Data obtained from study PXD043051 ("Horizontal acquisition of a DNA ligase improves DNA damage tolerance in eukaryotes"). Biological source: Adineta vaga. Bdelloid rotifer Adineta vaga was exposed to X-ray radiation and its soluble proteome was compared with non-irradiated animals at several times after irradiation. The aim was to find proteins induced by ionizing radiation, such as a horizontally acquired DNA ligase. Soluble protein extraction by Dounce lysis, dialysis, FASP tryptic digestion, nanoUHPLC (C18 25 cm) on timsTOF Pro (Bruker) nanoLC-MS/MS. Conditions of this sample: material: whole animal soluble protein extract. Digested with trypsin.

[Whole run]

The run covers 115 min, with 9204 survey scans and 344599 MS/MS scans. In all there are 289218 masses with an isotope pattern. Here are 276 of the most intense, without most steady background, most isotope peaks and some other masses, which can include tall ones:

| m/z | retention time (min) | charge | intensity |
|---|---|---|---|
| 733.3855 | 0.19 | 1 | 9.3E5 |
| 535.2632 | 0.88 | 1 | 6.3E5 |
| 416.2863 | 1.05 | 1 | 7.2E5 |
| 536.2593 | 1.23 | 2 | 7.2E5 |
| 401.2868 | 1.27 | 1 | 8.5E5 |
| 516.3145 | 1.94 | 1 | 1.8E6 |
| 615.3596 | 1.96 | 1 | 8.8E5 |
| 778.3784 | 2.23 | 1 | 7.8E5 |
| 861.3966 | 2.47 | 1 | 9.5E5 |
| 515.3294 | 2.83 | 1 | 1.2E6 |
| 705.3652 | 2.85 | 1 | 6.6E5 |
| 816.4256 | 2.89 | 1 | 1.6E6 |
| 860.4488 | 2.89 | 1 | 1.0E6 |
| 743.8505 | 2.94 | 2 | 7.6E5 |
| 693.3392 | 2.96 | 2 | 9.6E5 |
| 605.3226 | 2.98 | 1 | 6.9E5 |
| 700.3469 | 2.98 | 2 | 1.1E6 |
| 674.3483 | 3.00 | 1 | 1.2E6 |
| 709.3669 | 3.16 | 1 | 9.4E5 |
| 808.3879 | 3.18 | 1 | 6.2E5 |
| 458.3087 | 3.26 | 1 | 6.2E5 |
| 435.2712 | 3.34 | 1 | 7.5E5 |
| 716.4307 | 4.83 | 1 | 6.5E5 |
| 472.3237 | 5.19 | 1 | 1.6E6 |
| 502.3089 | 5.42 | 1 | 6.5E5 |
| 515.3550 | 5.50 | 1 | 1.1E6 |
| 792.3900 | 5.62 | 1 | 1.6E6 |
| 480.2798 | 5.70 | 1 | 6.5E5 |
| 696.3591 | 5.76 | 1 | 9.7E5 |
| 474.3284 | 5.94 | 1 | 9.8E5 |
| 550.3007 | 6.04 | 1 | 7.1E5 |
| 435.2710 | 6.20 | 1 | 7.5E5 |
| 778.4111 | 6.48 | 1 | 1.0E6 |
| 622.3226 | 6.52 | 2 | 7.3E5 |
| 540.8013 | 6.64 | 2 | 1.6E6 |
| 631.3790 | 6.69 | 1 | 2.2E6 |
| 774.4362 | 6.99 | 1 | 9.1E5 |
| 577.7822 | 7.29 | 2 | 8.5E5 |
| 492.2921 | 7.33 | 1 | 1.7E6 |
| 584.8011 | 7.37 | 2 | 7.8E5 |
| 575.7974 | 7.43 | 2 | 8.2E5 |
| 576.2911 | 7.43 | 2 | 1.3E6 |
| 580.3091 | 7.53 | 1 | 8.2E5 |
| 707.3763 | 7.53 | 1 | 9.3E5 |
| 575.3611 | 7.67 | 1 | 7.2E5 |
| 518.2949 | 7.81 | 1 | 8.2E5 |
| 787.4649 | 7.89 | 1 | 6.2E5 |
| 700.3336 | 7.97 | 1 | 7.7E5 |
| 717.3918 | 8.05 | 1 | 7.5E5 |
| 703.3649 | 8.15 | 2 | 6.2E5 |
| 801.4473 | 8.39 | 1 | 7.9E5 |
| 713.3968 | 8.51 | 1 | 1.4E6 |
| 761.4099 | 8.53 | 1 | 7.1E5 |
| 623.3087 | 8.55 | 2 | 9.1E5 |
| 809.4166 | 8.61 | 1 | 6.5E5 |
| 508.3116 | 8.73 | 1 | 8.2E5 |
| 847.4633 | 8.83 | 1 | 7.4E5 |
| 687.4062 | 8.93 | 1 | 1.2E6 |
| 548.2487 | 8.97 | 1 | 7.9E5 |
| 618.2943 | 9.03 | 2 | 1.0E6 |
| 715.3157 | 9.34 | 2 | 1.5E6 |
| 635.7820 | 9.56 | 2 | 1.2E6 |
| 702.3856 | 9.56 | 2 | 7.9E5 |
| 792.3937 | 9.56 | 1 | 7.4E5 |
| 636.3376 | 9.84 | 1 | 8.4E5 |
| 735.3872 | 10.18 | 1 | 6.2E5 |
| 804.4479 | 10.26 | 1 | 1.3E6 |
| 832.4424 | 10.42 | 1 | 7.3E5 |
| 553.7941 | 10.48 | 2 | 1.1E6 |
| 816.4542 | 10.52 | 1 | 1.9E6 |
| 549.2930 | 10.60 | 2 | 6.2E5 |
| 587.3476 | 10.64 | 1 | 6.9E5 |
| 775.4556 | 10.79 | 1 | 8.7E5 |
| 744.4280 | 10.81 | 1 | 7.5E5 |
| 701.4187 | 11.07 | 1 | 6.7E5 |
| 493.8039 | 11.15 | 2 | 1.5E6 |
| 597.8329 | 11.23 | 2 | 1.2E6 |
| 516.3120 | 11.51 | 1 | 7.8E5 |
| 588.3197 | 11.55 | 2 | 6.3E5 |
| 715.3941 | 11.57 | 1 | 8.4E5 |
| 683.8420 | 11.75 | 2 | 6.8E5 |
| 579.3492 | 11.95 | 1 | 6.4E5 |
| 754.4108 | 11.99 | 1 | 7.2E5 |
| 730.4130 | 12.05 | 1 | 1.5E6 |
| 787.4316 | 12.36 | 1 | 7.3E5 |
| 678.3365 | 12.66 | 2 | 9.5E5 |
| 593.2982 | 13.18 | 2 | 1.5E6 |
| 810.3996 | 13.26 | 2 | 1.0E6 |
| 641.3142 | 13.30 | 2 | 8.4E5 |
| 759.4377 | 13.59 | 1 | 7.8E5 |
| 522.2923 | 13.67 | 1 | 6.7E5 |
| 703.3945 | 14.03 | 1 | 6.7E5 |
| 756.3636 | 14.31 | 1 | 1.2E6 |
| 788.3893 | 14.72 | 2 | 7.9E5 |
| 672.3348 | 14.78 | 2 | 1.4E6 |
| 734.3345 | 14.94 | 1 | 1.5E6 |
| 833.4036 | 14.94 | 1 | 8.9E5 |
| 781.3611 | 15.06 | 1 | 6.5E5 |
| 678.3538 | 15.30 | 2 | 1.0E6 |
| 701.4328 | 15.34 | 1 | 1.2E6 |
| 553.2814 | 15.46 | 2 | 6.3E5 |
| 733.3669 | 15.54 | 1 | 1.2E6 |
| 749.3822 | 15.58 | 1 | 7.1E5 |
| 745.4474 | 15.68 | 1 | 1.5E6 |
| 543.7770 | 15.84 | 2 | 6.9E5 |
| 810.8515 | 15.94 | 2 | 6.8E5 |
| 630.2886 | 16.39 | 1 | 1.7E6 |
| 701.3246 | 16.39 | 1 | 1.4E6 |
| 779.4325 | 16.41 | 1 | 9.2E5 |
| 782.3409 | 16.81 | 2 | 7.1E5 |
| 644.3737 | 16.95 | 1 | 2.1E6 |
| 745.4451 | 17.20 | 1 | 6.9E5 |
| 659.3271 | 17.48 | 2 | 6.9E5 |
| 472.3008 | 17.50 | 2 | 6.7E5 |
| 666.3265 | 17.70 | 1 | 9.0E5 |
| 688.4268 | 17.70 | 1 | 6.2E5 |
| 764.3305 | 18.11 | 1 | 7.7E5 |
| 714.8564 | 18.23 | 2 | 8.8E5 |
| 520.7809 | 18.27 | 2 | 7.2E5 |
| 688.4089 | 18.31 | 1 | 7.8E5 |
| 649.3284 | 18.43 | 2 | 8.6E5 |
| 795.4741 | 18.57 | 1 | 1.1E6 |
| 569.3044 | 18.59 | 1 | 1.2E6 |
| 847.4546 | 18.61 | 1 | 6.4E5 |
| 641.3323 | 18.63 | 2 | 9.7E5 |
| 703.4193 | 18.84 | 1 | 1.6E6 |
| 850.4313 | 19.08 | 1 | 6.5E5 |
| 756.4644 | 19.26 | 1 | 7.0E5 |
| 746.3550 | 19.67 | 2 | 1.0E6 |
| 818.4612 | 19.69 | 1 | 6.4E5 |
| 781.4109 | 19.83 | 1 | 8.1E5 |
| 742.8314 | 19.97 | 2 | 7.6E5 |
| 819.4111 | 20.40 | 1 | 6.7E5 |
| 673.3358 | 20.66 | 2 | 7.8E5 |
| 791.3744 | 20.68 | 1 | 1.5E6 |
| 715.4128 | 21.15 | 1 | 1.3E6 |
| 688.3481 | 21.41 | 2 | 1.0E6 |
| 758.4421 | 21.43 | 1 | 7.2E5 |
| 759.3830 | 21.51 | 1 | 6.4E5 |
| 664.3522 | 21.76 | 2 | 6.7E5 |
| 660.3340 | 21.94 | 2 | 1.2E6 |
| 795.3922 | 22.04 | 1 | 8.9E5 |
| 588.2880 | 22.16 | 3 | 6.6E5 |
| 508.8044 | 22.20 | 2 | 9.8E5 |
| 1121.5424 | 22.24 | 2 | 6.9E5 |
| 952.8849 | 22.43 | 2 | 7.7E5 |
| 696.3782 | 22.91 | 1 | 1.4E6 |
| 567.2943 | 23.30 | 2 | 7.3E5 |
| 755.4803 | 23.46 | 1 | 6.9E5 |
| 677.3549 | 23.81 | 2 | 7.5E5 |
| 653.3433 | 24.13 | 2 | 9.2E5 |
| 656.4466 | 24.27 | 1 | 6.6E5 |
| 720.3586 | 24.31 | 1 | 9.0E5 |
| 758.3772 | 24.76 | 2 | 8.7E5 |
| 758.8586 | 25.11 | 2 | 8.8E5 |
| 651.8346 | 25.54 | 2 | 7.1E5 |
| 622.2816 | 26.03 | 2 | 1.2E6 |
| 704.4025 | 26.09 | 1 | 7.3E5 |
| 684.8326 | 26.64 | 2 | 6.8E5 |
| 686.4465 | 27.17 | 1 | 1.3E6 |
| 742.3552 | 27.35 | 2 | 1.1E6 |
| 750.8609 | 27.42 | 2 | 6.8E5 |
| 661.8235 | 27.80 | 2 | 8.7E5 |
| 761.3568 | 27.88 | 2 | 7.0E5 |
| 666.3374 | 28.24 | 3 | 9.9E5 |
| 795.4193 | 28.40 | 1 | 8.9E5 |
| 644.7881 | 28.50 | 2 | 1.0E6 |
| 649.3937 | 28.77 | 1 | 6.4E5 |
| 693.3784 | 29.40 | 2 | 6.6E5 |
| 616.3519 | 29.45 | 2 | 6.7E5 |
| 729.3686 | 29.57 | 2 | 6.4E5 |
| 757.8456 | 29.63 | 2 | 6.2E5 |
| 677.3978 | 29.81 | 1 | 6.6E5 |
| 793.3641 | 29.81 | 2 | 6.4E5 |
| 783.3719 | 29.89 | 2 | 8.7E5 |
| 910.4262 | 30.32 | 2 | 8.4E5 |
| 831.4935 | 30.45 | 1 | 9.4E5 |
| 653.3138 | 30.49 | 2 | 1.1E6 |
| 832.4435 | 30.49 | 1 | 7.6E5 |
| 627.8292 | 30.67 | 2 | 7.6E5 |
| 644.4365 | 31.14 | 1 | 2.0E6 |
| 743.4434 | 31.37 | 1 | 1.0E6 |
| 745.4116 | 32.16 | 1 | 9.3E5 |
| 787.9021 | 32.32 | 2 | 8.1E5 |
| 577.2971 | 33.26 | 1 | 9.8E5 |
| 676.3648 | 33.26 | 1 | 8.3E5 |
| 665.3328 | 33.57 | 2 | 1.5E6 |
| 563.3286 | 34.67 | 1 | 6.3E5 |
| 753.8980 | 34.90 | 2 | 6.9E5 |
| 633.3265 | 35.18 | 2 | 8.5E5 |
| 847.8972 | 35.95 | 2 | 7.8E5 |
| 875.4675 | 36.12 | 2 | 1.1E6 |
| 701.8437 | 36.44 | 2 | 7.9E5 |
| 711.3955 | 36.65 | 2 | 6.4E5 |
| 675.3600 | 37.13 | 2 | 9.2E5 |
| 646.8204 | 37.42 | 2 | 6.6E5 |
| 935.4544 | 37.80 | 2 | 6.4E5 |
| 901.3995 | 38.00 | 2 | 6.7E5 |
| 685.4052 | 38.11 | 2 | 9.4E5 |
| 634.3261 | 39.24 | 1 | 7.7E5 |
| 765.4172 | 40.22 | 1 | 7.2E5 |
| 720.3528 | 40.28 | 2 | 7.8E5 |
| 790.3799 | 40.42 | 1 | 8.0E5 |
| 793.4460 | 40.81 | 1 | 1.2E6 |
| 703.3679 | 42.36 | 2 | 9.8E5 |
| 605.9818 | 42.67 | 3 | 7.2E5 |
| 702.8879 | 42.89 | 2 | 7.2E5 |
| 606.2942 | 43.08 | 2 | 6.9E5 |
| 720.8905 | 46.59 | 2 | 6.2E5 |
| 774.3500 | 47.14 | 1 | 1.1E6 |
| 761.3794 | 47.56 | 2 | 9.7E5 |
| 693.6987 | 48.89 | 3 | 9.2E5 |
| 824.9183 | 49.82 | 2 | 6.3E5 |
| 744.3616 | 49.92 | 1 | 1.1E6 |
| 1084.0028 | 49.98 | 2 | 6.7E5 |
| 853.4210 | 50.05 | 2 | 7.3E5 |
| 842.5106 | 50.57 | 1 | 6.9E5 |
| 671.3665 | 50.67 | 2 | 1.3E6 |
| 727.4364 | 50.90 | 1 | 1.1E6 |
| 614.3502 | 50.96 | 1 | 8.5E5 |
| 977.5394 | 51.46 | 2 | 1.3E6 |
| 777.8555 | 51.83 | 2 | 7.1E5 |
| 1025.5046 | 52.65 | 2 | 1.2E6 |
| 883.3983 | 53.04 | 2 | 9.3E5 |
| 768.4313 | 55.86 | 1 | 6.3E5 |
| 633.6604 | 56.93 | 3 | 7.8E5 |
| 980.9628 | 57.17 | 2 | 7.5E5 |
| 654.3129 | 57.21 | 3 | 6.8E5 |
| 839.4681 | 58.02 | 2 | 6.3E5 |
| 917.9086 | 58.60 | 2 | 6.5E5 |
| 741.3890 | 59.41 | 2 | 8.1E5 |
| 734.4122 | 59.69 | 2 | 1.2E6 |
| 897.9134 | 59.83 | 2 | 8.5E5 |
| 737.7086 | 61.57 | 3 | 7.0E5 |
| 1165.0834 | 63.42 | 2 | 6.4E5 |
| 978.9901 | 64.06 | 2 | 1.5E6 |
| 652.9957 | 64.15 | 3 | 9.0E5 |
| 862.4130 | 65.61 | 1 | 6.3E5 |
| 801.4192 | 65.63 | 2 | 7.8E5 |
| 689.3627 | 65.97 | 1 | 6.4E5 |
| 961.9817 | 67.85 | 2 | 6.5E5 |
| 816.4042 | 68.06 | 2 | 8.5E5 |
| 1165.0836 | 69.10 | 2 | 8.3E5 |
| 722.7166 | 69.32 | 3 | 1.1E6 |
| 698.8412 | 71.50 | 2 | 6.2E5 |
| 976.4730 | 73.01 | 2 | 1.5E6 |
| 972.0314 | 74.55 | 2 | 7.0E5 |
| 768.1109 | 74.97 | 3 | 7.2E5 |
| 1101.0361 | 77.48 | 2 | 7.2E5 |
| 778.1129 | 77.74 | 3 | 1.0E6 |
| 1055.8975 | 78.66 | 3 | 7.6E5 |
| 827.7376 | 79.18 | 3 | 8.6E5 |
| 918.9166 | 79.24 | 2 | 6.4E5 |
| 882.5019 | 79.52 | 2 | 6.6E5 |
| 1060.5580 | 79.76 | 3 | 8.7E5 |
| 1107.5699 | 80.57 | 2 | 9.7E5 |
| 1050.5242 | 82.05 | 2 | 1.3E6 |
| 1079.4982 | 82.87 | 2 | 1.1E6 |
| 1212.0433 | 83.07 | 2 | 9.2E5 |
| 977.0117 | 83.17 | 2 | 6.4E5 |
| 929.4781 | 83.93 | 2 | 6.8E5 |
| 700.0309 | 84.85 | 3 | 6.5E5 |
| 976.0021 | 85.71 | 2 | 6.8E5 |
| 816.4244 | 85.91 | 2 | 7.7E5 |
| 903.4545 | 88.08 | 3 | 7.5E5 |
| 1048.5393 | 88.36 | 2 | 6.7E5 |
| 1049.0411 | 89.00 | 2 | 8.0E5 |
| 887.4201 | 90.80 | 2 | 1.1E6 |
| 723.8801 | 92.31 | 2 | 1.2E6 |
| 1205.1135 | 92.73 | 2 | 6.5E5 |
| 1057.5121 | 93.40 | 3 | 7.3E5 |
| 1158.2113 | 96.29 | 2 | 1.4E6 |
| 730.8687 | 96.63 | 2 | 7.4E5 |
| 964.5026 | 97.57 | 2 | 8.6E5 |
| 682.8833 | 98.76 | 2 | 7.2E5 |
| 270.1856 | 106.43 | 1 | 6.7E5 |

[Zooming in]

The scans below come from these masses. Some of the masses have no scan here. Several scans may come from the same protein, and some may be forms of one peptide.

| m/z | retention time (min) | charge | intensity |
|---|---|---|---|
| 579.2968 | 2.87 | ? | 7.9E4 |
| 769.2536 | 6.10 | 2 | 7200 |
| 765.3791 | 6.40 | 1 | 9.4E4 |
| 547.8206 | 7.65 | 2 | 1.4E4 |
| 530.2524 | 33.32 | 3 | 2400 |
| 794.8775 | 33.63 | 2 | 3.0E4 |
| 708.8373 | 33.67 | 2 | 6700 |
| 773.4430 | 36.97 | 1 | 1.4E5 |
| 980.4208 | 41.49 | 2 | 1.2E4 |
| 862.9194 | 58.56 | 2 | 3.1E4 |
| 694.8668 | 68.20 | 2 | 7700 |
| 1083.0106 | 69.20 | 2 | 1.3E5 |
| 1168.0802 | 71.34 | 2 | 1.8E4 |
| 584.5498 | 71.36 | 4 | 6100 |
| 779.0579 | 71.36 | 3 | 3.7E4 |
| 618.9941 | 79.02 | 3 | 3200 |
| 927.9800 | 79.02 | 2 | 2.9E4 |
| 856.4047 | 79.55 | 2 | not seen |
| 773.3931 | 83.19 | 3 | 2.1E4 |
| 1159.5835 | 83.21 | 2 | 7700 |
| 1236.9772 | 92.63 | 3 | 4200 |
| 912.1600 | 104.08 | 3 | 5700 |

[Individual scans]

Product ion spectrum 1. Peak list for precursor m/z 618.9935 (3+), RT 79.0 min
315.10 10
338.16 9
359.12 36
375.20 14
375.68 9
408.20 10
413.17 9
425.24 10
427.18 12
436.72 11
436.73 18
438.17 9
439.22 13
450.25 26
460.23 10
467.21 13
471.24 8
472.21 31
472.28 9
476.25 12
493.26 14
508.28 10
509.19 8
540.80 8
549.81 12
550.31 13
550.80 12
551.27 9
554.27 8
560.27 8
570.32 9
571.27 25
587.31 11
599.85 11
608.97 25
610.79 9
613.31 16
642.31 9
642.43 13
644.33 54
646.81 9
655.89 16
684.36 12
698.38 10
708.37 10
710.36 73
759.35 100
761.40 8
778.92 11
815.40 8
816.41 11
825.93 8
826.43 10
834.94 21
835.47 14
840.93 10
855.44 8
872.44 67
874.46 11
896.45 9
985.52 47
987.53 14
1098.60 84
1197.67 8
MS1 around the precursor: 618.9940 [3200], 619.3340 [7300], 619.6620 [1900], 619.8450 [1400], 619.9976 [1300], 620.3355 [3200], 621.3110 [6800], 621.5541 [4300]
Interpreted peaks: {"y3 +QFR": 450.25, "y4 +H": 587.31, "y5 +G": 644.33, "y6 +D": 759.35, "y7 +I": 872.44, "y7^2+": 436.72, "y8 +L": 985.52, "y8^2+": 493.26, "y9 +L": 1098.60, "y9^2+": 549.81, "y10 +V": 1197.67, "y11^2+ +L": 655.89, "y14^2+ +NDE": 834.94, "b15^2+": 840.93, "y9-H2O^2+": 540.80, "y14-H2O^2+": 825.93, "y14-NH3^2+": 826.43, "precursor-NH3^3+": 613.31, "int NDE": 359.12, "int DGHQ": 438.17, "y9^2+ isotope": 550.31}
Suggested sequence: SVNDELVLLIDGHQFR, secure

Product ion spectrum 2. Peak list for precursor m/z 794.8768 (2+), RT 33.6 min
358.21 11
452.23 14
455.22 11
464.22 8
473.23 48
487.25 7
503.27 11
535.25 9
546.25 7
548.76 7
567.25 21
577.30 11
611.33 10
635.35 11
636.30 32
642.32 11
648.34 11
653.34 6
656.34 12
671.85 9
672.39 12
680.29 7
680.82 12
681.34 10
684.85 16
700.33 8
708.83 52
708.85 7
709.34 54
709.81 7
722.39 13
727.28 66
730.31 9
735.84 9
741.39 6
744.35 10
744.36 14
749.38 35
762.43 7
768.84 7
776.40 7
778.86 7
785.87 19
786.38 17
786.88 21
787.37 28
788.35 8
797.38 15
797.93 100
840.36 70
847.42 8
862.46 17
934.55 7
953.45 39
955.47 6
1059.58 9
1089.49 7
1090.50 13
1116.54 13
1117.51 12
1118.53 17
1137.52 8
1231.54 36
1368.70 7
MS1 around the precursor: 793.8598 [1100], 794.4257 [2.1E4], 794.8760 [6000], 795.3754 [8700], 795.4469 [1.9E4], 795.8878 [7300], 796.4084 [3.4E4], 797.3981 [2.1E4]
Interpreted peaks: {"y3 +YNR": 452.23, "y4 +D": 567.25, "y5 +C[Carbamidomethyl]": 727.28, "y6 +L": 840.36, "y7 +L": 953.45, "y9 +DY": 1231.54, "y11^2+ +GK": 708.83, "y12^2+ +A": 744.35, "b4": 358.21, "b5 +D": 473.23, "b6 +Y": 636.30, "b7 +L": 749.38, "b8 +L": 862.46, "b10 +C[Carbamidomethyl]D": 1137.52, "y12-NH3^2+": 735.84, "b5-H2O": 455.22, "precursor-H2O^2+": 785.87, "y11^2+ isotope": 709.34}
Suggested sequence: TAGKDYLLC[Carbamidomethyl]DYNR, secure

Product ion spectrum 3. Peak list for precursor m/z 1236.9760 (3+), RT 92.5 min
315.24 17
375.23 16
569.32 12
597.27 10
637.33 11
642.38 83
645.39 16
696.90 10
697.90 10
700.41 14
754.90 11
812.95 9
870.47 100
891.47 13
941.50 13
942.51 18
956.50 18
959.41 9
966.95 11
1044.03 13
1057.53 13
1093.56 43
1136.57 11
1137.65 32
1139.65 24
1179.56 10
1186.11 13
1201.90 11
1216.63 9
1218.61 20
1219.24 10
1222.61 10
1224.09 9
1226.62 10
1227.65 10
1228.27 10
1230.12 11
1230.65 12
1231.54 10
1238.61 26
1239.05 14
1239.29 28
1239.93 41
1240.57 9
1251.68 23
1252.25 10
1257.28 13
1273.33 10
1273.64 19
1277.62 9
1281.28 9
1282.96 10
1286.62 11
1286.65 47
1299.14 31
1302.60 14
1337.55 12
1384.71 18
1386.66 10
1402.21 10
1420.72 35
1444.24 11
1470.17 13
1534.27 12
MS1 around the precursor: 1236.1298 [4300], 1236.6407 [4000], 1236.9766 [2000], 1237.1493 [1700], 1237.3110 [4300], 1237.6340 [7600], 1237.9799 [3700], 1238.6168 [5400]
Interpreted peaks: {"y3 +IDK": 375.23, "y6 +PGI": 642.38, "y8 +PM": 870.47, "y9 +A": 941.50, "y11^2+ +PV": 569.32, "b27^2+": 1286.65, "b29^2+ +PV": 1384.71, "b32^2+ +APM": 1534.27}
Suggested sequence: LRPPSFLAQ[Deamidated]LVSSGMGGAVGSSVISGDPVAPMPGIIDK, outside chance

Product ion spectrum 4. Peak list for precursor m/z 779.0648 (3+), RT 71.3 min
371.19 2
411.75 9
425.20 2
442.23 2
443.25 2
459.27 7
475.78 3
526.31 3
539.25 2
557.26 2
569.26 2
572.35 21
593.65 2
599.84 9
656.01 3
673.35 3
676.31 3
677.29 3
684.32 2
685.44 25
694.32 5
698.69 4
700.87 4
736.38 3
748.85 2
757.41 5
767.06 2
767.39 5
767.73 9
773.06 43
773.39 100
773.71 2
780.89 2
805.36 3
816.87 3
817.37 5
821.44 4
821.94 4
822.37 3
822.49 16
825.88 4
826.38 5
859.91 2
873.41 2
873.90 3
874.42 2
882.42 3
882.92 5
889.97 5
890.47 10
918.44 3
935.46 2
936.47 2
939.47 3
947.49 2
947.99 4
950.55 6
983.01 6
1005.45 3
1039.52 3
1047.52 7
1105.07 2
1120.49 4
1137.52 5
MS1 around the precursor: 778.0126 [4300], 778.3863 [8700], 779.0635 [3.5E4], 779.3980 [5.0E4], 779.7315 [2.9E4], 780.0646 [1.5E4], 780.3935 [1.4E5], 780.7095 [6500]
Interpreted peaks: {"y4": 459.27, "y5 +I": 572.35, "y6 +I": 685.44, "y7 +H": 822.49, "y7^2+": 411.75, "y8 +Q": 950.55, "y8^2+": 475.78, "y12^2+": 700.87, "y13^2+ +I": 757.41, "y14^2+ +Q": 821.44, "y15^2+ +H": 889.97, "y16^2+ +D": 947.49, "y17^2+ +A": 983.01, "y18^2+ +E": 1047.52, "y18^3+": 698.69, "y19^3+ +L": 736.38, "b3 +QLE": 371.19, "b4 +A": 442.23, "b5 +D": 557.26, "b6 +H": 694.32, "b7 +Q": 822.37, "b8 +I": 935.46, "b14^2+": 825.88, "b15^2+ +I": 882.42, "b4-NH3": 425.20, "b5-H2O": 539.25, "b6-H2O": 676.31, "b6-NH3": 677.29, "b7-NH3": 805.36, "b8-NH3": 918.44, "b12-H2O^2+": 684.32, "b13-NH3^2+": 748.85, "b14-H2O^2+": 816.87, "b14-NH3^2+": 817.37, "b15-H2O^2+": 873.41, "b15-NH3^2+": 873.90, "precursor-H2O^3+": 773.06, "precursor-NH3^3+": 773.39, "y14^2+ isotope": 821.94, "b14^2+ isotope": 826.38, "b15^2+ isotope": 882.92, "y15^2+ isotope": 890.47, "b8 isotope": 936.47, "y16^2+ isotope": 947.99}
Suggested sequence: QLEADHQITDFSQHIINIGR, secure

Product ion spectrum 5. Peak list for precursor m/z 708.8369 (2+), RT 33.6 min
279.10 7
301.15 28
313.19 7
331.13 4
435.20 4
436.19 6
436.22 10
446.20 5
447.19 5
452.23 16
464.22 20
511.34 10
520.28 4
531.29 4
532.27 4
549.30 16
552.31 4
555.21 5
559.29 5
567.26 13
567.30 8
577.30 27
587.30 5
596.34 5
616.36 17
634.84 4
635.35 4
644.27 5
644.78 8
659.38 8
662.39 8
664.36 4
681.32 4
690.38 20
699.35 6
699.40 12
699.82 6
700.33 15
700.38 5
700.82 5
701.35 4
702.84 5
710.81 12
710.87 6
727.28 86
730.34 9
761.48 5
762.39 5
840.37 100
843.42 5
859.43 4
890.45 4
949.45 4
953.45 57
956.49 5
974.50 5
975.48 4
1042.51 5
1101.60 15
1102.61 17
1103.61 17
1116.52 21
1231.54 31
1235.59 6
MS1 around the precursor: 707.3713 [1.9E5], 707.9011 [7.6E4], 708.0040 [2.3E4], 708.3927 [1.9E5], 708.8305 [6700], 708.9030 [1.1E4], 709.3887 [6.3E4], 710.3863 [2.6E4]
Against scan 2, the neutral mass is about 172.08 Da lighter. Recurring here: scan 2's y3, y4, y5, y6, y7 and y9. Moved by the same mass: that scan's b5 to 301.15 (b3 here), b6 to 464.22 (b4 here), b7 to 577.30 (b5 here), b8 to 690.38 (b6 here).
Interpreted peaks: {"y3 +YNR": 452.23, "y4 +D": 567.26, "y5 +C[Carbamidomethyl]": 727.28, "y6 +L": 840.37, "y7 +L": 953.45, "y8 +Y": 1116.52, "y9 +D": 1231.54, "b3 +GKD": 301.15, "b4 +Y": 464.22, "b5 +L": 577.30, "b6 +L": 690.38, "y3-NH3": 435.20, "b4-H2O": 446.20, "b4-NH3": 447.19, "b5-H2O": 559.29, "a4": 436.22, "a5": 549.30, "a6": 662.39, "precursor-H2O^2+": 699.82, "precursor-NH3^2+": 700.33, "int DY": 279.10}
Suggested sequence: GKDYLLC[Carbamidomethyl]DYNR, secure

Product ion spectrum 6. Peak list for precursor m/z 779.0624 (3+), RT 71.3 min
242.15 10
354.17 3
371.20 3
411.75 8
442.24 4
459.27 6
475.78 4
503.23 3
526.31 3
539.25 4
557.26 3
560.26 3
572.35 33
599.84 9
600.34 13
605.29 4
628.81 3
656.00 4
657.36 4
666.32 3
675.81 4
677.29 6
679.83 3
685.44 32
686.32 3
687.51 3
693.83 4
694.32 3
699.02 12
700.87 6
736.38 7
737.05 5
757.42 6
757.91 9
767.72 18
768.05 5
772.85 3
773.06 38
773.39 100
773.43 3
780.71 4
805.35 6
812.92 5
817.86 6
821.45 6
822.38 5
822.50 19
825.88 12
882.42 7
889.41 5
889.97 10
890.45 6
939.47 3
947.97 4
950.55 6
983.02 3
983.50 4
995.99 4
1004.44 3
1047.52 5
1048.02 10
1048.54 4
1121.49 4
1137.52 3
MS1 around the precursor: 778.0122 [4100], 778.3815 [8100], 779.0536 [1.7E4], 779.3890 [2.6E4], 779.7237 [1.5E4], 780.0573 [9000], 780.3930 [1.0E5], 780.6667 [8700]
The same precursor as scan 4 and at about the same time. Recurring here: scan 4's y8^2+, y12^2+, y13^2+, y14^2+, y15^2+, y17^2+, y18^2+ and y19^3+.
Interpreted peaks: {"y4": 459.27, "y5 +I": 572.35, "y6 +I": 685.44, "y7 +H": 822.50, "y7^2+": 411.75, "y8 +Q": 950.55, "y8^2+": 475.78, "y12^2+": 700.87, "y13^2+ +I": 757.42, "y14^2+ +Q": 821.45, "y15^2+ +H": 889.97, "y17^2+ +AD": 983.02, "y18^2+ +E": 1047.52, "y19^3+ +L": 736.38, "b2 +QL": 242.15, "b3 +E": 371.20, "b5 +AD": 557.26, "b6 +H": 694.32, "b7 +Q": 822.38, "b14^2+": 825.88, "b15^2+ +I": 882.42, "b17^2+ +IN": 995.99, "y4-NH3": 442.24, "y14-NH3^2+": 812.92, "b3-NH3": 354.17, "b5-H2O": 539.25, "b6-NH3": 677.29, "b7-NH3": 805.35, "a6": 666.32, "precursor-H2O^3+": 773.06, "precursor-NH3^3+": 773.39, "y18^2+ isotope": 1048.02}
Suggested sequence: QLEADHQITDFSQHIINIGR, secure

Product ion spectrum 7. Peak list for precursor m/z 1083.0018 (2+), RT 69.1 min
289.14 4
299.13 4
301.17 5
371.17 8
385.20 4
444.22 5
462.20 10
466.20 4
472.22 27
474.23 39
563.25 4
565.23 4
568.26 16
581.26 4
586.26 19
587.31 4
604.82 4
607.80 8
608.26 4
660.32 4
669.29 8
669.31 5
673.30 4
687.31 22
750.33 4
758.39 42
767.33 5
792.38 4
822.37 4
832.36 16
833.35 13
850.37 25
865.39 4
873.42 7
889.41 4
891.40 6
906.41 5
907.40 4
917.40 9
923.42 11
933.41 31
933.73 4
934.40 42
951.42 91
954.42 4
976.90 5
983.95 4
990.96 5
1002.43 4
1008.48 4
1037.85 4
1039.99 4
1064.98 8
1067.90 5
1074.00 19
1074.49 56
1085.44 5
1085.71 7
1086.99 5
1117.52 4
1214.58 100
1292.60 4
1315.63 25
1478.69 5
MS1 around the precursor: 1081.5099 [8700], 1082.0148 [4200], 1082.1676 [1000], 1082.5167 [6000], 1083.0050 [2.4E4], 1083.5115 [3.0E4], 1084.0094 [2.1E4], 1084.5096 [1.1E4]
Interpreted peaks: {"y4": 474.23, "y5 +L": 587.31, "y7 +GN": 758.39, "y8 +D": 873.42, "y10 +PF": 1117.52, "y11 +P": 1214.58, "y11^2+": 607.80, "y12 +T": 1315.63, "y13 +Y": 1478.69, "y17^2+": 990.96, "b3 +SPW": 371.17, "b4 +T": 472.22, "b5 +N": 586.26, "b6 +T": 687.31, "b7 +Y": 850.37, "b8 +T": 951.42, "b11 +PPF": 1292.60, "y16-NH3^2+": 889.41, "b5-H2O": 568.26, "b7-H2O": 832.36, "b7-NH3": 833.35, "b8-H2O": 933.41, "b8-NH3": 934.40, "a4": 444.22, "precursor-H2O^2+": 1074.00, "precursor-NH3^2+": 1074.49}
Suggested sequence: SPWTNTYTPPFDGNLPSDR, secure

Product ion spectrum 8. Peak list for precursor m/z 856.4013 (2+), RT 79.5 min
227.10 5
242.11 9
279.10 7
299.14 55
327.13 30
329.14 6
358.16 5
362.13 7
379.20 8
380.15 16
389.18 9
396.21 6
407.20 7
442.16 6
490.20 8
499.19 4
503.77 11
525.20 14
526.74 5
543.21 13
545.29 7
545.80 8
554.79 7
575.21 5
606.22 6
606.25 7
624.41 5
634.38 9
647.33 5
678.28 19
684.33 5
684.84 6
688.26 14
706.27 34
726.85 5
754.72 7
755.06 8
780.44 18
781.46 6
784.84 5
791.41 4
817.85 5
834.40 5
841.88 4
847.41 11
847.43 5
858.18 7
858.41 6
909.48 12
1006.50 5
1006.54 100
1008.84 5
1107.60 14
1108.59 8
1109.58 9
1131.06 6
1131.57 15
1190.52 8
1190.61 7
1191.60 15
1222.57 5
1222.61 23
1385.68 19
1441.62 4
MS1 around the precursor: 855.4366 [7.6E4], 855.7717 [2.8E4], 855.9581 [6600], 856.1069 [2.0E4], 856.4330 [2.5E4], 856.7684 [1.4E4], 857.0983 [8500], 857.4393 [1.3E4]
Interpreted peaks: {"y6": 780.44, "y7 +E": 909.48, "y8 +P": 1006.54, "y8^2+": 503.77, "y9 +T": 1107.60, "y10 +D": 1222.61, "y11 +Y": 1385.68, "b2 +YY": 327.13, "b3 +Y": 490.20, "b5 +DT": 706.27, "y9-H2O^2+": 545.29, "y11-H2O^2+": 684.33, "b5-H2O": 688.26, "a2": 299.14, "a5": 678.28, "precursor-H2O^2+": 847.41, "int PE": 227.10, "int YD": 279.10, "int YDT-H2O": 362.13, "int YDT": 380.15, "int YYD": 442.16, "int YYDT": 543.21}
Suggested sequence: YYYDTPEFMTVIR[Methyl], favoured; alternatively YYYDTPE[Methyl]FMTVIR, outside chance

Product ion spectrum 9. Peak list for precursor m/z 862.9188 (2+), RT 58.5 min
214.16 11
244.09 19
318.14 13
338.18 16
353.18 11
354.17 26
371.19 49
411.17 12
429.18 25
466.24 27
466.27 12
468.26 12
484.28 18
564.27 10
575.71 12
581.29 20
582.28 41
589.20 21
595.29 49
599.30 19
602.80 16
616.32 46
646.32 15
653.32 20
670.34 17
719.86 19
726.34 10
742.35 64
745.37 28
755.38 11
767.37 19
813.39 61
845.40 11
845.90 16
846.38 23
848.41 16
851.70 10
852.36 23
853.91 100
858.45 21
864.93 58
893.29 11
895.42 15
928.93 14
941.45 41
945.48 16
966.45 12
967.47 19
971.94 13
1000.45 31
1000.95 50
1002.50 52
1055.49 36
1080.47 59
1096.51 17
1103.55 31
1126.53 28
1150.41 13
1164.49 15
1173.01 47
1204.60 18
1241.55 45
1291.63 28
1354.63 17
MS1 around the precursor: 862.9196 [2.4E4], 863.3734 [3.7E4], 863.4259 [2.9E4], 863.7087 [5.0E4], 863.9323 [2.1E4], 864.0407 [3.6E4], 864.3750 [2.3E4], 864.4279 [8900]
Interpreted peaks: {"y2 +YR": 338.18, "y3 +Q": 466.24, "y4 +E": 595.29, "y5 +F": 742.35, "y6 +A": 813.39, "y7 +Q": 941.45, "y8 +N": 1055.49, "y9 +A": 1126.53, "y10 +D": 1241.55, "y11 +I": 1354.63, "b3 +QLE": 371.19, "b4 +I": 484.28, "b5 +D": 599.30, "b6 +A": 670.34, "b3-H2O": 353.18, "b3-NH3": 354.17, "b4-H2O": 466.27, "b5-H2O": 581.29, "b5-NH3": 582.28, "b6-NH3": 653.32, "b7-NH3": 767.37, "b8-NH3": 895.42, "b9-NH3": 966.45, "a2": 214.16, "precursor-H2O^2+": 853.91, "int DANQ": 429.18}
Suggested sequence: QLEIDANQAFEQYR, secure

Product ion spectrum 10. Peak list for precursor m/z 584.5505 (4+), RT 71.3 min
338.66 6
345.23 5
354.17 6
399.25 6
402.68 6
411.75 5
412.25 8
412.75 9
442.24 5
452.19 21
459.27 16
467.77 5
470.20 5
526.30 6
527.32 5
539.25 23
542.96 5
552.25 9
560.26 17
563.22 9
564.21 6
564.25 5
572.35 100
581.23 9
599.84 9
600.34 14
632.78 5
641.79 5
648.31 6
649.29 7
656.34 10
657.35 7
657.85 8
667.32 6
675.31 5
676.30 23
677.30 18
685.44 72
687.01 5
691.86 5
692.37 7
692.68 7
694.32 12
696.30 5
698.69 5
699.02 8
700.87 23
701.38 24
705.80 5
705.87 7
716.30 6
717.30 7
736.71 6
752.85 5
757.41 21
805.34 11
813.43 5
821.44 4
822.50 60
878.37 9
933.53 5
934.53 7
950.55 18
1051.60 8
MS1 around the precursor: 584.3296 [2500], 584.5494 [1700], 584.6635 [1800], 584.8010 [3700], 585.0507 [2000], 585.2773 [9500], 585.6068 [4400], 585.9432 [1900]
The same neutral mass as scan 4, in a different charge state and at about the same time. Shared peaks include scan 4's y5, y6, y7, y7^2+, y8, y12^2+, y13^2+ and y14^2+.
Interpreted peaks: {"y3 +IGR": 345.23, "y4 +N": 459.27, "y5 +I": 572.35, "y6 +I": 685.44, "y7 +H": 822.50, "y7^2+": 411.75, "y8 +Q": 950.55, "y12^2+": 700.87, "y13^2+ +I": 757.41, "y14^2+ +Q": 821.44, "b6": 694.32, "y4-NH3": 442.24, "y8-NH3": 933.53, "y12-H2O^2+": 691.86, "b3-NH3": 354.17, "b5-H2O": 539.25, "b6-H2O": 676.30, "b6-H2O^2+": 338.66, "b7-H2O^2+": 402.68, "int ADHQ": 452.19, "y12-H2O^2+ isotope": 692.37, "y12^2+ isotope": 701.38}
Suggested sequence: QLEADHQITDFSQHIINIGR, secure

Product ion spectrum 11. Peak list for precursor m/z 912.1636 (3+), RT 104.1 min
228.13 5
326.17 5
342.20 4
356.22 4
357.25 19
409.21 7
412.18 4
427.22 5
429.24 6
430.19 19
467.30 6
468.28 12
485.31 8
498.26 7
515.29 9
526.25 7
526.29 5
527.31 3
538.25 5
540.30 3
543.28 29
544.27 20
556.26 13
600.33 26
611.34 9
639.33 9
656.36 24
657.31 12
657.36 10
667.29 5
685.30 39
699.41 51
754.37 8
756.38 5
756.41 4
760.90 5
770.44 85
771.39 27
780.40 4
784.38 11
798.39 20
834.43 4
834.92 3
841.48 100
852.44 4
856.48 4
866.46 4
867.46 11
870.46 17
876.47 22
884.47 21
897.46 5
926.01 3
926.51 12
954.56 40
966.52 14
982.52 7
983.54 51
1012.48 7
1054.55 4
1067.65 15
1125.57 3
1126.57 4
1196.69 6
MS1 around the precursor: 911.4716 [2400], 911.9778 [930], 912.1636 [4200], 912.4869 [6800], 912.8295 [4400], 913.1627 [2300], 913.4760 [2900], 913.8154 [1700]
Interpreted peaks: {"y3 +PLK": 357.25, "y4 +Q": 485.31, "y5 +D": 600.33, "y6 +V": 699.41, "y7 +A": 770.44, "y8 +A": 841.48, "y9 +L": 954.56, "y10 +L": 1067.65, "y11 +E": 1196.69, "y16^2+": 876.47, "y17^2+ +V": 926.01, "b2 +NL": 228.13, "b4 +SD": 430.19, "b5 +L": 543.28, "b6 +I": 656.36, "b7 +D": 771.39, "b8 +L": 884.47, "b9 +V": 983.54, "y4-H2O": 467.30, "y4-NH3": 468.28, "b4-H2O": 412.18, "b5-NH3": 526.25, "b6-NH3": 639.33, "b7-NH3": 754.37, "b8-H2O": 866.46, "b9-NH3": 966.52, "a5": 515.29, "a8": 856.48, "int PDL": 326.17, "int DLI": 342.20, "int ELL": 356.22, "int LSDL": 429.24, "int PDLTE": 556.26, "int PDLTEE": 685.30}
Suggested sequence: NLSDLIDLVPDLTEELLAAVDQPLK, secure

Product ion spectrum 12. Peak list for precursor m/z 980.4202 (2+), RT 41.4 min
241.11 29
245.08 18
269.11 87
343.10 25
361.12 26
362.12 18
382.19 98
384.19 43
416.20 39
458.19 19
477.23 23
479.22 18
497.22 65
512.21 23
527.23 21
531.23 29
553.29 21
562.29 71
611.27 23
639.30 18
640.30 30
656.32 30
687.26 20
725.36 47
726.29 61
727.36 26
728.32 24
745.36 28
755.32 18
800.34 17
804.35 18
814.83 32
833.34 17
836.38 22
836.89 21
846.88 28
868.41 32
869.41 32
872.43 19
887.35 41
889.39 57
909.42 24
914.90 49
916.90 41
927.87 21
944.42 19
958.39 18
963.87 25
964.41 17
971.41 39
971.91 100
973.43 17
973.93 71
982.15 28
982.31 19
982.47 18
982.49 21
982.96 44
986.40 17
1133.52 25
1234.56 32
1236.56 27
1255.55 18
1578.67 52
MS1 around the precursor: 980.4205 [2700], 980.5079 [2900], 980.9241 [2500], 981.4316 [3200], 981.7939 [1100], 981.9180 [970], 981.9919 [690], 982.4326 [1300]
Interpreted peaks: {"y5": 562.29, "y6 +Y": 725.36, "y7 +F": 872.43, "y9 +C[Carbamidomethyl]T": 1133.52, "y10 +T": 1234.56, "y13 +DGD[Carbamidomethyl]": 1578.67, "y15^2+ +HI": 914.90, "b2 +MH": 269.11, "b3 +I": 382.19, "b4 +D": 497.22, "b6 +GD[Carbamidomethyl]": 726.29, "a2": 241.11, "precursor-H2O^2+": 971.41, "precursor-NH3^2+": 971.91, "int IDGD[Carbamidomethyl]": 458.19}
Suggested sequence: MHIDGD[Carbamidomethyl]TC[Carbamidomethyl]TFYSNVSR, favoured; alternatively MHID[Carbamidomethyl]GDTC[Carbamidomethyl]TFYSNVSR, outside chance

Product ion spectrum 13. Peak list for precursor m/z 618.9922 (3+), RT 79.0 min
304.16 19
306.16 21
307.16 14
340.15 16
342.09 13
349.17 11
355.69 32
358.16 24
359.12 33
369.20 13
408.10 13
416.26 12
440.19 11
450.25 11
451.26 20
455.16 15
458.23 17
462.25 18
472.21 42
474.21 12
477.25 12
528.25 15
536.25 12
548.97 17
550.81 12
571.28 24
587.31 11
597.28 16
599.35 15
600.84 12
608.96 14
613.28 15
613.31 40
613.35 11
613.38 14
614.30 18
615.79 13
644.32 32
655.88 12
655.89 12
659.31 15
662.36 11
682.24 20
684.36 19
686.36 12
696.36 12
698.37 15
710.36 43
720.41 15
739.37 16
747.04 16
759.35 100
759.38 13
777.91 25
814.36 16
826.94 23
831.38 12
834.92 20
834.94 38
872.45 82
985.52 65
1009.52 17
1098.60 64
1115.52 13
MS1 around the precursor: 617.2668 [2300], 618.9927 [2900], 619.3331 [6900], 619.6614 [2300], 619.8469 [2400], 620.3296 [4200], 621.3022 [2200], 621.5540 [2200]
Same precursor as scan 1 and at about the same time. Recurring here: scan 1's y4, y5, y6, y7, y8, y9, y11^2+ and y14^2+.
Interpreted peaks: {"y3 +QFR": 450.25, "y4 +H": 587.31, "y5 +G": 644.32, "y6 +D": 759.35, "y7 +I": 872.45, "y8 +L": 985.52, "y9 +L": 1098.60, "y10^2+ +V": 599.35, "y11^2+ +L": 655.88, "y12^2+ +E": 720.41, "y13^2+ +D": 777.91, "y14^2+ +N": 834.94, "b7-H2O": 739.37, "precursor-NH3^3+": 613.31, "int DEL": 358.16, "int NDE": 359.12, "int NDEL": 472.21}
Suggested sequence: SVNDELVLLIDGHQFR, secure

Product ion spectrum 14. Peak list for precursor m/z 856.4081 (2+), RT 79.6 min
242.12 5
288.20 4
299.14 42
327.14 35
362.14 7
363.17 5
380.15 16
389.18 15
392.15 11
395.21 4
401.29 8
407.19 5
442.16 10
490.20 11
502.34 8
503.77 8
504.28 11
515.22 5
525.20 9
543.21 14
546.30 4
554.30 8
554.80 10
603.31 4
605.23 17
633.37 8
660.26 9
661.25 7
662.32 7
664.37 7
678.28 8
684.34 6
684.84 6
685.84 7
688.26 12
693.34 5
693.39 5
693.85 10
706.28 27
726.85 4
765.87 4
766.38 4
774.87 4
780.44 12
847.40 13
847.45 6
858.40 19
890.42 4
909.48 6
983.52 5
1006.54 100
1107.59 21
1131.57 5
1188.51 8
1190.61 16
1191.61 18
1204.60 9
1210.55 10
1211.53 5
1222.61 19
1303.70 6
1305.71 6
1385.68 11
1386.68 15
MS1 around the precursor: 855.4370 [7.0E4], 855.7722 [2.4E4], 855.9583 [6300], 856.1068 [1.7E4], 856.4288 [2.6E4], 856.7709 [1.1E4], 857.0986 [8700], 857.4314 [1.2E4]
Interpreted peaks: {"y3 +VIR[Methyl]": 401.29, "y4 +T": 502.34, "y5 +M": 633.37, "y6 +F": 780.44, "y7 +E": 909.48, "y8 +P": 1006.54, "y8^2+": 503.77, "y9 +T": 1107.59, "y9^2+": 554.30, "y10 +D": 1222.61, "y11 +Y": 1385.68, "y11^2+": 693.34, "y12^2+ +Y": 774.87, "b2 +YY": 327.14, "b3 +Y": 490.20, "b4 +D": 605.23, "b5 +T": 706.28, "y10-H2O": 1204.60, "y11-H2O^2+": 684.34, "y11-NH3^2+": 684.84, "y12-H2O^2+": 765.87, "b5-H2O": 688.26, "a2": 299.14, "precursor-H2O^2+": 847.40, "int YDT-H2O": 362.14, "int YDT": 380.15, "int YYD": 442.16, "int YYDT": 543.21, "y9^2+ isotope": 554.80, "y11 isotope": 1386.68}
Suggested sequence: YYYDTPEFMTVIR[Methyl], probable

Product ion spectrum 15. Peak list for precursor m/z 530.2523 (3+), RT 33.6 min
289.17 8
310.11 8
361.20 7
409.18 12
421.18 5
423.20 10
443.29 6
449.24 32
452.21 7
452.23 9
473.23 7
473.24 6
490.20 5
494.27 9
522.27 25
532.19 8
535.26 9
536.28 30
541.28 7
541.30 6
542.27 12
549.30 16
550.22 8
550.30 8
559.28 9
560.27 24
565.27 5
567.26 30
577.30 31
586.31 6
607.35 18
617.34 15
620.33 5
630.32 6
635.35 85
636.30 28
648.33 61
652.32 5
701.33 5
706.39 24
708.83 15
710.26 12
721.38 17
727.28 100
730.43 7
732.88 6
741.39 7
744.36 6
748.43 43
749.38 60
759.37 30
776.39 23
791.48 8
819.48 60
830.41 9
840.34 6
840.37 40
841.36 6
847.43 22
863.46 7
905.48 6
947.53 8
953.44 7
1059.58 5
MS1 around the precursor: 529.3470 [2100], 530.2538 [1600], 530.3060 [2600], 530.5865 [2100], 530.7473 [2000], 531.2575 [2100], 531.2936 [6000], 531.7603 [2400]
The same neutral mass as scan 2, at another charge and at about the same time. Recurring here: scan 2's b7, y3, y4, y5, y6, y7, y11^2+ and y12^2+.
Interpreted peaks: {"y2 +NR": 289.17, "y3 +Y": 452.23, "y4 +D": 567.26, "y5 +C[Carbamidomethyl]": 727.28, "y6 +L": 840.37, "y7 +L": 953.44, "y11^2+": 708.83, "y12^2+ +A": 744.36, "b5": 473.23, "b6 +Y": 636.30, "b7 +L": 749.38, "y4-NH3": 550.22, "y5-NH3": 710.26, "b10-H2O^2+": 560.27}
Suggested sequence: TAGKDYLLC[Carbamidomethyl]DYNR, secure

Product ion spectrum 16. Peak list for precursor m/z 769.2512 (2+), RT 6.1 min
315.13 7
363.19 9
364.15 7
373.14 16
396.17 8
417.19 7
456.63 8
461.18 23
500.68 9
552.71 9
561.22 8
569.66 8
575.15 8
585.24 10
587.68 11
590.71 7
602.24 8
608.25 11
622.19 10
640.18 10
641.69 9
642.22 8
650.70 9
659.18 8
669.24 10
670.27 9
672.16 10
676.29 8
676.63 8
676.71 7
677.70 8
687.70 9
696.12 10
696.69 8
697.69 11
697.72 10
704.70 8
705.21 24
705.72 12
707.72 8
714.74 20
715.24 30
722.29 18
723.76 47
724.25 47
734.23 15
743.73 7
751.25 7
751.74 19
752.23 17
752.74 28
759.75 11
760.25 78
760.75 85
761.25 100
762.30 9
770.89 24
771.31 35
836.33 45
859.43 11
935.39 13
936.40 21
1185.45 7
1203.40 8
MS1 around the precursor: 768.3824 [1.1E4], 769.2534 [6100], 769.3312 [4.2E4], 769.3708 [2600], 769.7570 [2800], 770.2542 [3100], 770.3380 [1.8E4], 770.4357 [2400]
Interpreted peaks: none made
Suggested sequence: unknown

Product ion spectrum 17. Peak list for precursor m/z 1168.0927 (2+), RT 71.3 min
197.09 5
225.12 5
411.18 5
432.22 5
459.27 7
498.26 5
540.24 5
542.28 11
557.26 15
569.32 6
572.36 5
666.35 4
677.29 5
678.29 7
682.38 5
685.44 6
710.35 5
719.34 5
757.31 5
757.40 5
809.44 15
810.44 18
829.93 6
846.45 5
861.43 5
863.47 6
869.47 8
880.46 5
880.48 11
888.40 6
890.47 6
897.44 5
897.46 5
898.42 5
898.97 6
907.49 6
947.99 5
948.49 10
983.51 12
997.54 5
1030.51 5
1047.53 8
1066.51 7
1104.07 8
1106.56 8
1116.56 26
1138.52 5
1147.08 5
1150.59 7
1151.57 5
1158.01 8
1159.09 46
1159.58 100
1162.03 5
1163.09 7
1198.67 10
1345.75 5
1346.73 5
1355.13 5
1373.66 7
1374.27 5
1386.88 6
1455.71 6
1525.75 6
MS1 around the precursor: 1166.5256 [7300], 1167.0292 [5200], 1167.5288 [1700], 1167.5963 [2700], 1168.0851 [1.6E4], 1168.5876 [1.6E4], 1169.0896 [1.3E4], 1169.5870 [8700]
Same neutral mass as scan 4, at another charge and at about the same time. The peaks in common include that scan's b5, y4, y5, y6, y13^2+ and y18^2+.
Interpreted peaks: {"y4": 459.27, "y5 +I": 572.36, "y6 +I": 685.44, "y13^2+": 757.40, "y18^2+": 1047.53, "y19^2+ +L": 1104.07, "b5": 557.26, "b2-NH3": 225.12, "b6-NH3": 677.29, "precursor-H2O^2+": 1159.09, "precursor-NH3^2+": 1159.58}
Suggested sequence: QLEADHQITDFSQHIINIGR, probable

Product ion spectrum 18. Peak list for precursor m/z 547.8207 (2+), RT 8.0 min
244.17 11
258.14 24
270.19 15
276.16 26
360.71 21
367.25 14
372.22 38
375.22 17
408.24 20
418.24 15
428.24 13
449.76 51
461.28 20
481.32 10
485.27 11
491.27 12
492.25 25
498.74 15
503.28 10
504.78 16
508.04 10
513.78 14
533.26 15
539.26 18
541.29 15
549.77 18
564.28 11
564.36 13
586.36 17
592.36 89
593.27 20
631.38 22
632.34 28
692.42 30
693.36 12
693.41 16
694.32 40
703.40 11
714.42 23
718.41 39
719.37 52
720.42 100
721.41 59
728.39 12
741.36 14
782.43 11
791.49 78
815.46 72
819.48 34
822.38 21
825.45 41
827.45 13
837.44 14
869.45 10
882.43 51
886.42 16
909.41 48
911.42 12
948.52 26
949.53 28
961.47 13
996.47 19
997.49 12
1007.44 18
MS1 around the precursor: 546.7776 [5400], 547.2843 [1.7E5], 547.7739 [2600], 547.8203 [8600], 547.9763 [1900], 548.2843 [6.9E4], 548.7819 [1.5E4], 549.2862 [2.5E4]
Interpreted peaks: {"y2 +EK": 276.16, "y3 +V": 375.22, "y4 +Q": 503.28, "y6 +PQ": 728.39, "y7 +P": 825.45, "b2 +RL": 270.19, "b3 +P": 367.25, "b5 +PQ": 592.36, "b6 +Q": 720.42, "b6^2+": 360.71, "b7 +V": 819.48, "b8 +E": 948.52, "y2-H2O": 258.14, "y4-H2O": 485.27, "b6-NH3": 703.40, "a5": 564.36, "a6": 692.42, "a7": 791.49, "b8 isotope": 949.53}
Suggested sequence: RLPPQQVEK, secure

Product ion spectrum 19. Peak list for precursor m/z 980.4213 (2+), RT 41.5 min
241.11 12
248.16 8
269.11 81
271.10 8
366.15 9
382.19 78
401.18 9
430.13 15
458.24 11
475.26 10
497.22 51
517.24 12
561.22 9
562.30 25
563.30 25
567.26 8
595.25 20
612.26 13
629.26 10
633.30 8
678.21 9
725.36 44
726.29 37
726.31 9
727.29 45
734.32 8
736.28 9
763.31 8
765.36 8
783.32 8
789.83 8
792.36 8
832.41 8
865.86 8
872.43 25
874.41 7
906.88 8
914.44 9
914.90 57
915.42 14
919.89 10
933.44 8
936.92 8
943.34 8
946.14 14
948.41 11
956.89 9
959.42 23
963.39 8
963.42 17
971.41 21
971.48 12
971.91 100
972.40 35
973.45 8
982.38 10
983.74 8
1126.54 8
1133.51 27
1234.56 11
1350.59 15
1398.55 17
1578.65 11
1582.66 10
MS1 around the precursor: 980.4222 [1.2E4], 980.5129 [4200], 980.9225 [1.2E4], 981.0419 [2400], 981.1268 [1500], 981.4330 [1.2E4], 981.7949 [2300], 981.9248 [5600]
Interpreted peaks: {"y4": 475.26, "y5 +S": 562.30, "y6 +Y": 725.36, "y7 +F": 872.43, "y9 +C[Carbamidomethyl]T": 1133.51, "y9^2+": 567.26, "y10 +T": 1234.56, "y13 +DGD[Carbamidomethyl]": 1578.65, "y13^2+": 789.83, "y15^2+ +HI": 914.90, "b2 +MH": 269.11, "b3 +I": 382.19, "b4 +D": 497.22, "b6 +GD[Carbamidomethyl]": 726.29, "b11": 1398.55, "y4-NH3": 458.24, "a2": 241.11, "precursor-H2O^2+": 971.41, "precursor-NH3^2+": 971.91}
Suggested sequence: MHIDGD[Carbamidomethyl]TC[Carbamidomethyl]TFYSNVSR, favoured

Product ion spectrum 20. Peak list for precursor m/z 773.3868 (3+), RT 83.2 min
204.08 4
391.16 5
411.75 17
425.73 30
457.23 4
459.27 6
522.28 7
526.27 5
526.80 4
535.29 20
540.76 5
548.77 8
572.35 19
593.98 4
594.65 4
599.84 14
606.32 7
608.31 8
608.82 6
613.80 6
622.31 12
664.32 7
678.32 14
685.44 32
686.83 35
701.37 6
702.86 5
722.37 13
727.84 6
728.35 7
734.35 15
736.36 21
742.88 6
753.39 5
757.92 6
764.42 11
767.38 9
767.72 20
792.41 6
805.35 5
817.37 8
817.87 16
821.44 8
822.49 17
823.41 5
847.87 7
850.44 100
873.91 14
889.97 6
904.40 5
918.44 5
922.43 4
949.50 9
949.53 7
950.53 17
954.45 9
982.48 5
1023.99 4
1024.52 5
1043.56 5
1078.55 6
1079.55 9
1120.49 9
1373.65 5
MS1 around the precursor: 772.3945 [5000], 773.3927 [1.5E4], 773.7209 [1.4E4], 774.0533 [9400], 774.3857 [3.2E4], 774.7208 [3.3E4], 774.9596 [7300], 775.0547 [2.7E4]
Against scan 6, the neutral mass is about 17.03 Da lighter. Recurring here: scan 6's y4, y5, y6, y7, y7^2+, y14^2+ and y15^2+. Moved by the same mass, divided by the ion's charge: that scan's b7 to 805.35, b14^2+ to 817.37, b15^2+ to 873.91.
Interpreted peaks: {"y4": 459.27, "y5 +I": 572.35, "y6 +I": 685.44, "y7 +H": 822.49, "y7^2+": 411.75, "y14^2+": 821.44, "y15^2+ +H": 889.97, "b7": 805.35, "b8 +I": 918.44, "b14^2+": 817.37, "b15^2+ +I": 873.91, "precursor-H2O^3+": 767.38, "precursor-NH3^3+": 767.72}
Suggested sequence: [Gln->pyro-Glu]-QLEADHQITDFSQHIINIGR, probable

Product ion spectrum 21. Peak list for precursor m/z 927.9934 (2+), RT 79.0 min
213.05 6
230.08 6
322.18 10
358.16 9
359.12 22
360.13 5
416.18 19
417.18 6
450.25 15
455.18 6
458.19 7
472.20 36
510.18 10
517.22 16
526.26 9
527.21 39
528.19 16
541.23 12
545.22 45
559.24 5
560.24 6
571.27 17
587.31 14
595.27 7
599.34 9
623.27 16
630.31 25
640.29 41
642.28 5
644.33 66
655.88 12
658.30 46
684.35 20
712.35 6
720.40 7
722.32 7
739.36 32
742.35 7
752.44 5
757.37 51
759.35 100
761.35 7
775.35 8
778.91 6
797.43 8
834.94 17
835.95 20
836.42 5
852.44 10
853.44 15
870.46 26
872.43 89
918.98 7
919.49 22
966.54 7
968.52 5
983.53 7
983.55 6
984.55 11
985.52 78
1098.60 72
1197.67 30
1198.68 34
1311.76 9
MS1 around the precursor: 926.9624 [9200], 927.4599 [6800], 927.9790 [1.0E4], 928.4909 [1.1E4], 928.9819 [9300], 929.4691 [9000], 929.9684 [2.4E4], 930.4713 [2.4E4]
The same neutral mass as scan 1, at another charge and at about the same time. Shared peaks include scan 1's y5, y6, y7, y8, y9, y10, y11^2+ and y14^2+.
Interpreted peaks: {"y2 +FR": 322.18, "y3 +Q": 450.25, "y4 +H": 587.31, "y5 +G": 644.33, "y6 +D": 759.35, "y7 +I": 872.43, "y8 +L": 985.52, "y9 +L": 1098.60, "y10 +V": 1197.67, "y10^2+": 599.34, "y11^2+ +L": 655.88, "y12^2+ +E": 720.40, "y14^2+ +ND": 834.94, "b4": 416.18, "b5 +E": 545.22, "b6 +L": 658.30, "b7 +V": 757.37, "b8 +L": 870.46, "b9 +L": 983.55, "b5-H2O": 527.21, "b5-NH3": 528.19, "b6-H2O": 640.29, "b7-H2O": 739.36, "b8-H2O": 852.44, "b8-NH3": 853.44, "a5": 517.22, "a6": 630.31, "precursor-H2O^2+": 918.98, "precursor-NH3^2+": 919.49, "int ND": 230.08, "int DEL": 358.16, "int NDE": 359.12, "int VNDE": 458.19, "int NDEL": 472.20, "y10 isotope": 1198.68}
Suggested sequence: SVNDELVLLIDGHQFR, secure

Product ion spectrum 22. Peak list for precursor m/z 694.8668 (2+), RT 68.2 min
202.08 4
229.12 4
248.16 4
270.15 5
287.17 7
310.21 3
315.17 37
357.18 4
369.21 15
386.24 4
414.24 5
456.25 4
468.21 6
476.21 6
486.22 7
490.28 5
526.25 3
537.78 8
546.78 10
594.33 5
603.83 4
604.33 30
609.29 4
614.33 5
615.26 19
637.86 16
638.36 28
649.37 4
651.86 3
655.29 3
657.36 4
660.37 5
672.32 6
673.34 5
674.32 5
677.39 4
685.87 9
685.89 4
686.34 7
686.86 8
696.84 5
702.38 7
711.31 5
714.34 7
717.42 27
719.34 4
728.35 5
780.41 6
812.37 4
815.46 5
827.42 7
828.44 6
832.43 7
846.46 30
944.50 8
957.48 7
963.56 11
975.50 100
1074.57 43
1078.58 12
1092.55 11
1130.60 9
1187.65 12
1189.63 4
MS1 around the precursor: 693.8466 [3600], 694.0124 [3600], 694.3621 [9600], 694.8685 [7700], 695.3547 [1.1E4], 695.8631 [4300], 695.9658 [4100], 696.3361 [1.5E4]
Interpreted peaks: {"y2 +TK": 248.16, "y4 +EI": 490.28, "y5 +N": 604.33, "y6 +L": 717.42, "y7 +D": 832.43, "y9 +IE": 1074.57, "y9^2+": 537.78, "y10 +L": 1187.65, "y10^2+": 594.33, "b2 +SN": 202.08, "b3 +L": 315.17, "b6 +IED": 672.32, "b6-NH3": 655.29, "a3": 287.17, "precursor-H2O^2+": 685.87, "precursor-NH3^2+": 686.34, "int LNE": 357.18}
Suggested sequence: SNLIEDLNEITK, secure

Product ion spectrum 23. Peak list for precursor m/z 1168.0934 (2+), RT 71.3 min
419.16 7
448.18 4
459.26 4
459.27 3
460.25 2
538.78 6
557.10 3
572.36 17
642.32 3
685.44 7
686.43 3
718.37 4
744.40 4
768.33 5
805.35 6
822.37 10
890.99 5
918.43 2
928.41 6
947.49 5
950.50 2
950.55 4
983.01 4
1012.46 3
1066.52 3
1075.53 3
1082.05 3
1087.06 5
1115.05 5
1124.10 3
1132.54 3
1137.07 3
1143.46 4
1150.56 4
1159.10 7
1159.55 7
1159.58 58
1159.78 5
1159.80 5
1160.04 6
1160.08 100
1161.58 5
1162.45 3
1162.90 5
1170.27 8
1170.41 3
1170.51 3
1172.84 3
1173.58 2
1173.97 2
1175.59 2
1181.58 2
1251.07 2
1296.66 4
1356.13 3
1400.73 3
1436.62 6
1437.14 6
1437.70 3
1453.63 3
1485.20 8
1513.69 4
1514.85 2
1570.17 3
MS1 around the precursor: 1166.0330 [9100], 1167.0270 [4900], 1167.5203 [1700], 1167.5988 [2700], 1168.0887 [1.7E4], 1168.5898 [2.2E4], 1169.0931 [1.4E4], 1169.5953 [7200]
Same neutral mass as scan 4, at another charge and at about the same time. Recurring here: that scan's b7, y4, y5, y6, y8, y16^2+ and y17^2+.
Interpreted peaks: {"y4": 459.26, "y5 +I": 572.36, "y6 +I": 685.44, "y8 +QH": 950.55, "y12": 1400.73, "y16^2+": 947.49, "y17^2+ +A": 983.01, "b7": 822.37, "b13": 1513.69, "b7-NH3": 805.35, "b8-NH3": 918.43, "precursor-H2O^2+": 1159.10, "precursor-NH3^2+": 1159.58}
Suggested sequence: QLEADHQITDFSQHIINIGR, probable

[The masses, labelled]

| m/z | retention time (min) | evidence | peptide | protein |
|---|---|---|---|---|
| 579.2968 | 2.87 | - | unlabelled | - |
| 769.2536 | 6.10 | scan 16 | unlabelled | - |
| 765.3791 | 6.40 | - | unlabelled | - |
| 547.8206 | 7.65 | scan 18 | RLPPQQVEK | F-actin-capping protein subunit beta (A0A814RLR3) |
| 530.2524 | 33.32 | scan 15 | TAGKDYLLC[Carbamidomethyl]DYNR | a variant or close relative of F-actin-capping protein subunit beta (A0A814RLR3) |
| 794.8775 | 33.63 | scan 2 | TAGKDYLLC[Carbamidomethyl]DYNR | a variant or close relative of F-actin-capping protein subunit beta (A0A814RLR3) |
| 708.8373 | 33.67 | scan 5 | GKDYLLC[Carbamidomethyl]DYNR | F-actin-capping protein subunit beta (A0A814RLR3) |
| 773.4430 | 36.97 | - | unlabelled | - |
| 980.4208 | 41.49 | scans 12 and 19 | MHIDGD[Carbamidomethyl]TC[Carbamidomethyl]TFYSNVSR (uncertain) | Methylcrotonoyl-CoA carboxylase subunit alpha, mitochondrial (A0A815JAX2), if the peptide is right |
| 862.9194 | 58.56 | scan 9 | QLEIDANQAFEQYR | a variant or close relative of F-actin-capping protein subunit beta (A0A814RLR3) |
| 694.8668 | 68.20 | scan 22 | SNLIEDLNEITK | PBZ-type domain-containing protein (A0A815XMS9) |
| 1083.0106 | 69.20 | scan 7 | SPWTNTYTPPFDGNLPSDR | F-actin-capping protein subunit beta (A0A814RLR3) |
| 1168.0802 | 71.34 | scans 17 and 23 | QLEADHQITDFSQHIINIGR | a variant or close relative of F-actin-capping protein subunit beta (A0A814RLR3) |
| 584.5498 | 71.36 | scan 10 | QLEADHQITDFSQHIINIGR | a variant or close relative of F-actin-capping protein subunit beta (A0A814RLR3) |
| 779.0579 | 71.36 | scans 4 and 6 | QLEADHQITDFSQHIINIGR | a variant or close relative of F-actin-capping protein subunit beta (A0A814RLR3) |
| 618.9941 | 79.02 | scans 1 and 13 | SVNDELVLLIDGHQFR | Methylcrotonoyl-CoA carboxylase subunit alpha, mitochondrial (A0A815JAX2) |
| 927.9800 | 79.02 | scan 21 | SVNDELVLLIDGHQFR | Methylcrotonoyl-CoA carboxylase subunit alpha, mitochondrial (A0A815JAX2) |
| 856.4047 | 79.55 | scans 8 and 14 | YYYDTPEFMTVIR[Methyl] | PBZ-type domain-containing protein (A0A815XMS9) |
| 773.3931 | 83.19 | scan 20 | [Gln->pyro-Glu]-QLEADHQITDFSQHIINIGR | a variant or close relative of F-actin-capping protein subunit beta (A0A814RLR3) |
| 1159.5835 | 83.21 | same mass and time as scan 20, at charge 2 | [Gln->pyro-Glu]-QLEADHQITDFSQHIINIGR | a variant or close relative of F-actin-capping protein subunit beta (A0A814RLR3) |
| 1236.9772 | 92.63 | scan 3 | LRPPSFLAQ[Deamidated]LVSSGMGGAVGSSVISGDPVAPMPGIIDK (only a guess) | Methylcrotonoyl-CoA carboxylase subunit alpha, mitochondrial (A0A815JAX2), if the peptide is right |
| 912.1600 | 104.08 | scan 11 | NLSDLIDLVPDLTEELLAAVDQPLK | F-actin-capping protein subunit beta (A0A814RLR3) |

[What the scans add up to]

- Scans 2, 4, 5, 6, 7, 9, 10, 11, 15, 17, 18, 20 and 23: 7 peptides of F-actin-capping protein subunit beta (XAT740_LOCUS20140, A0A814RLR3, Adineta ricciae) or of its close relatives.
- Scans 14 and 22: 2 peptides of PBZ-type domain-containing protein (EDS130_LOCUS18250, A0A815XMS9, Adineta ricciae). These scans cover residues 185-197 and 430-441 of its 443 residues. Scan 8 may belong here too.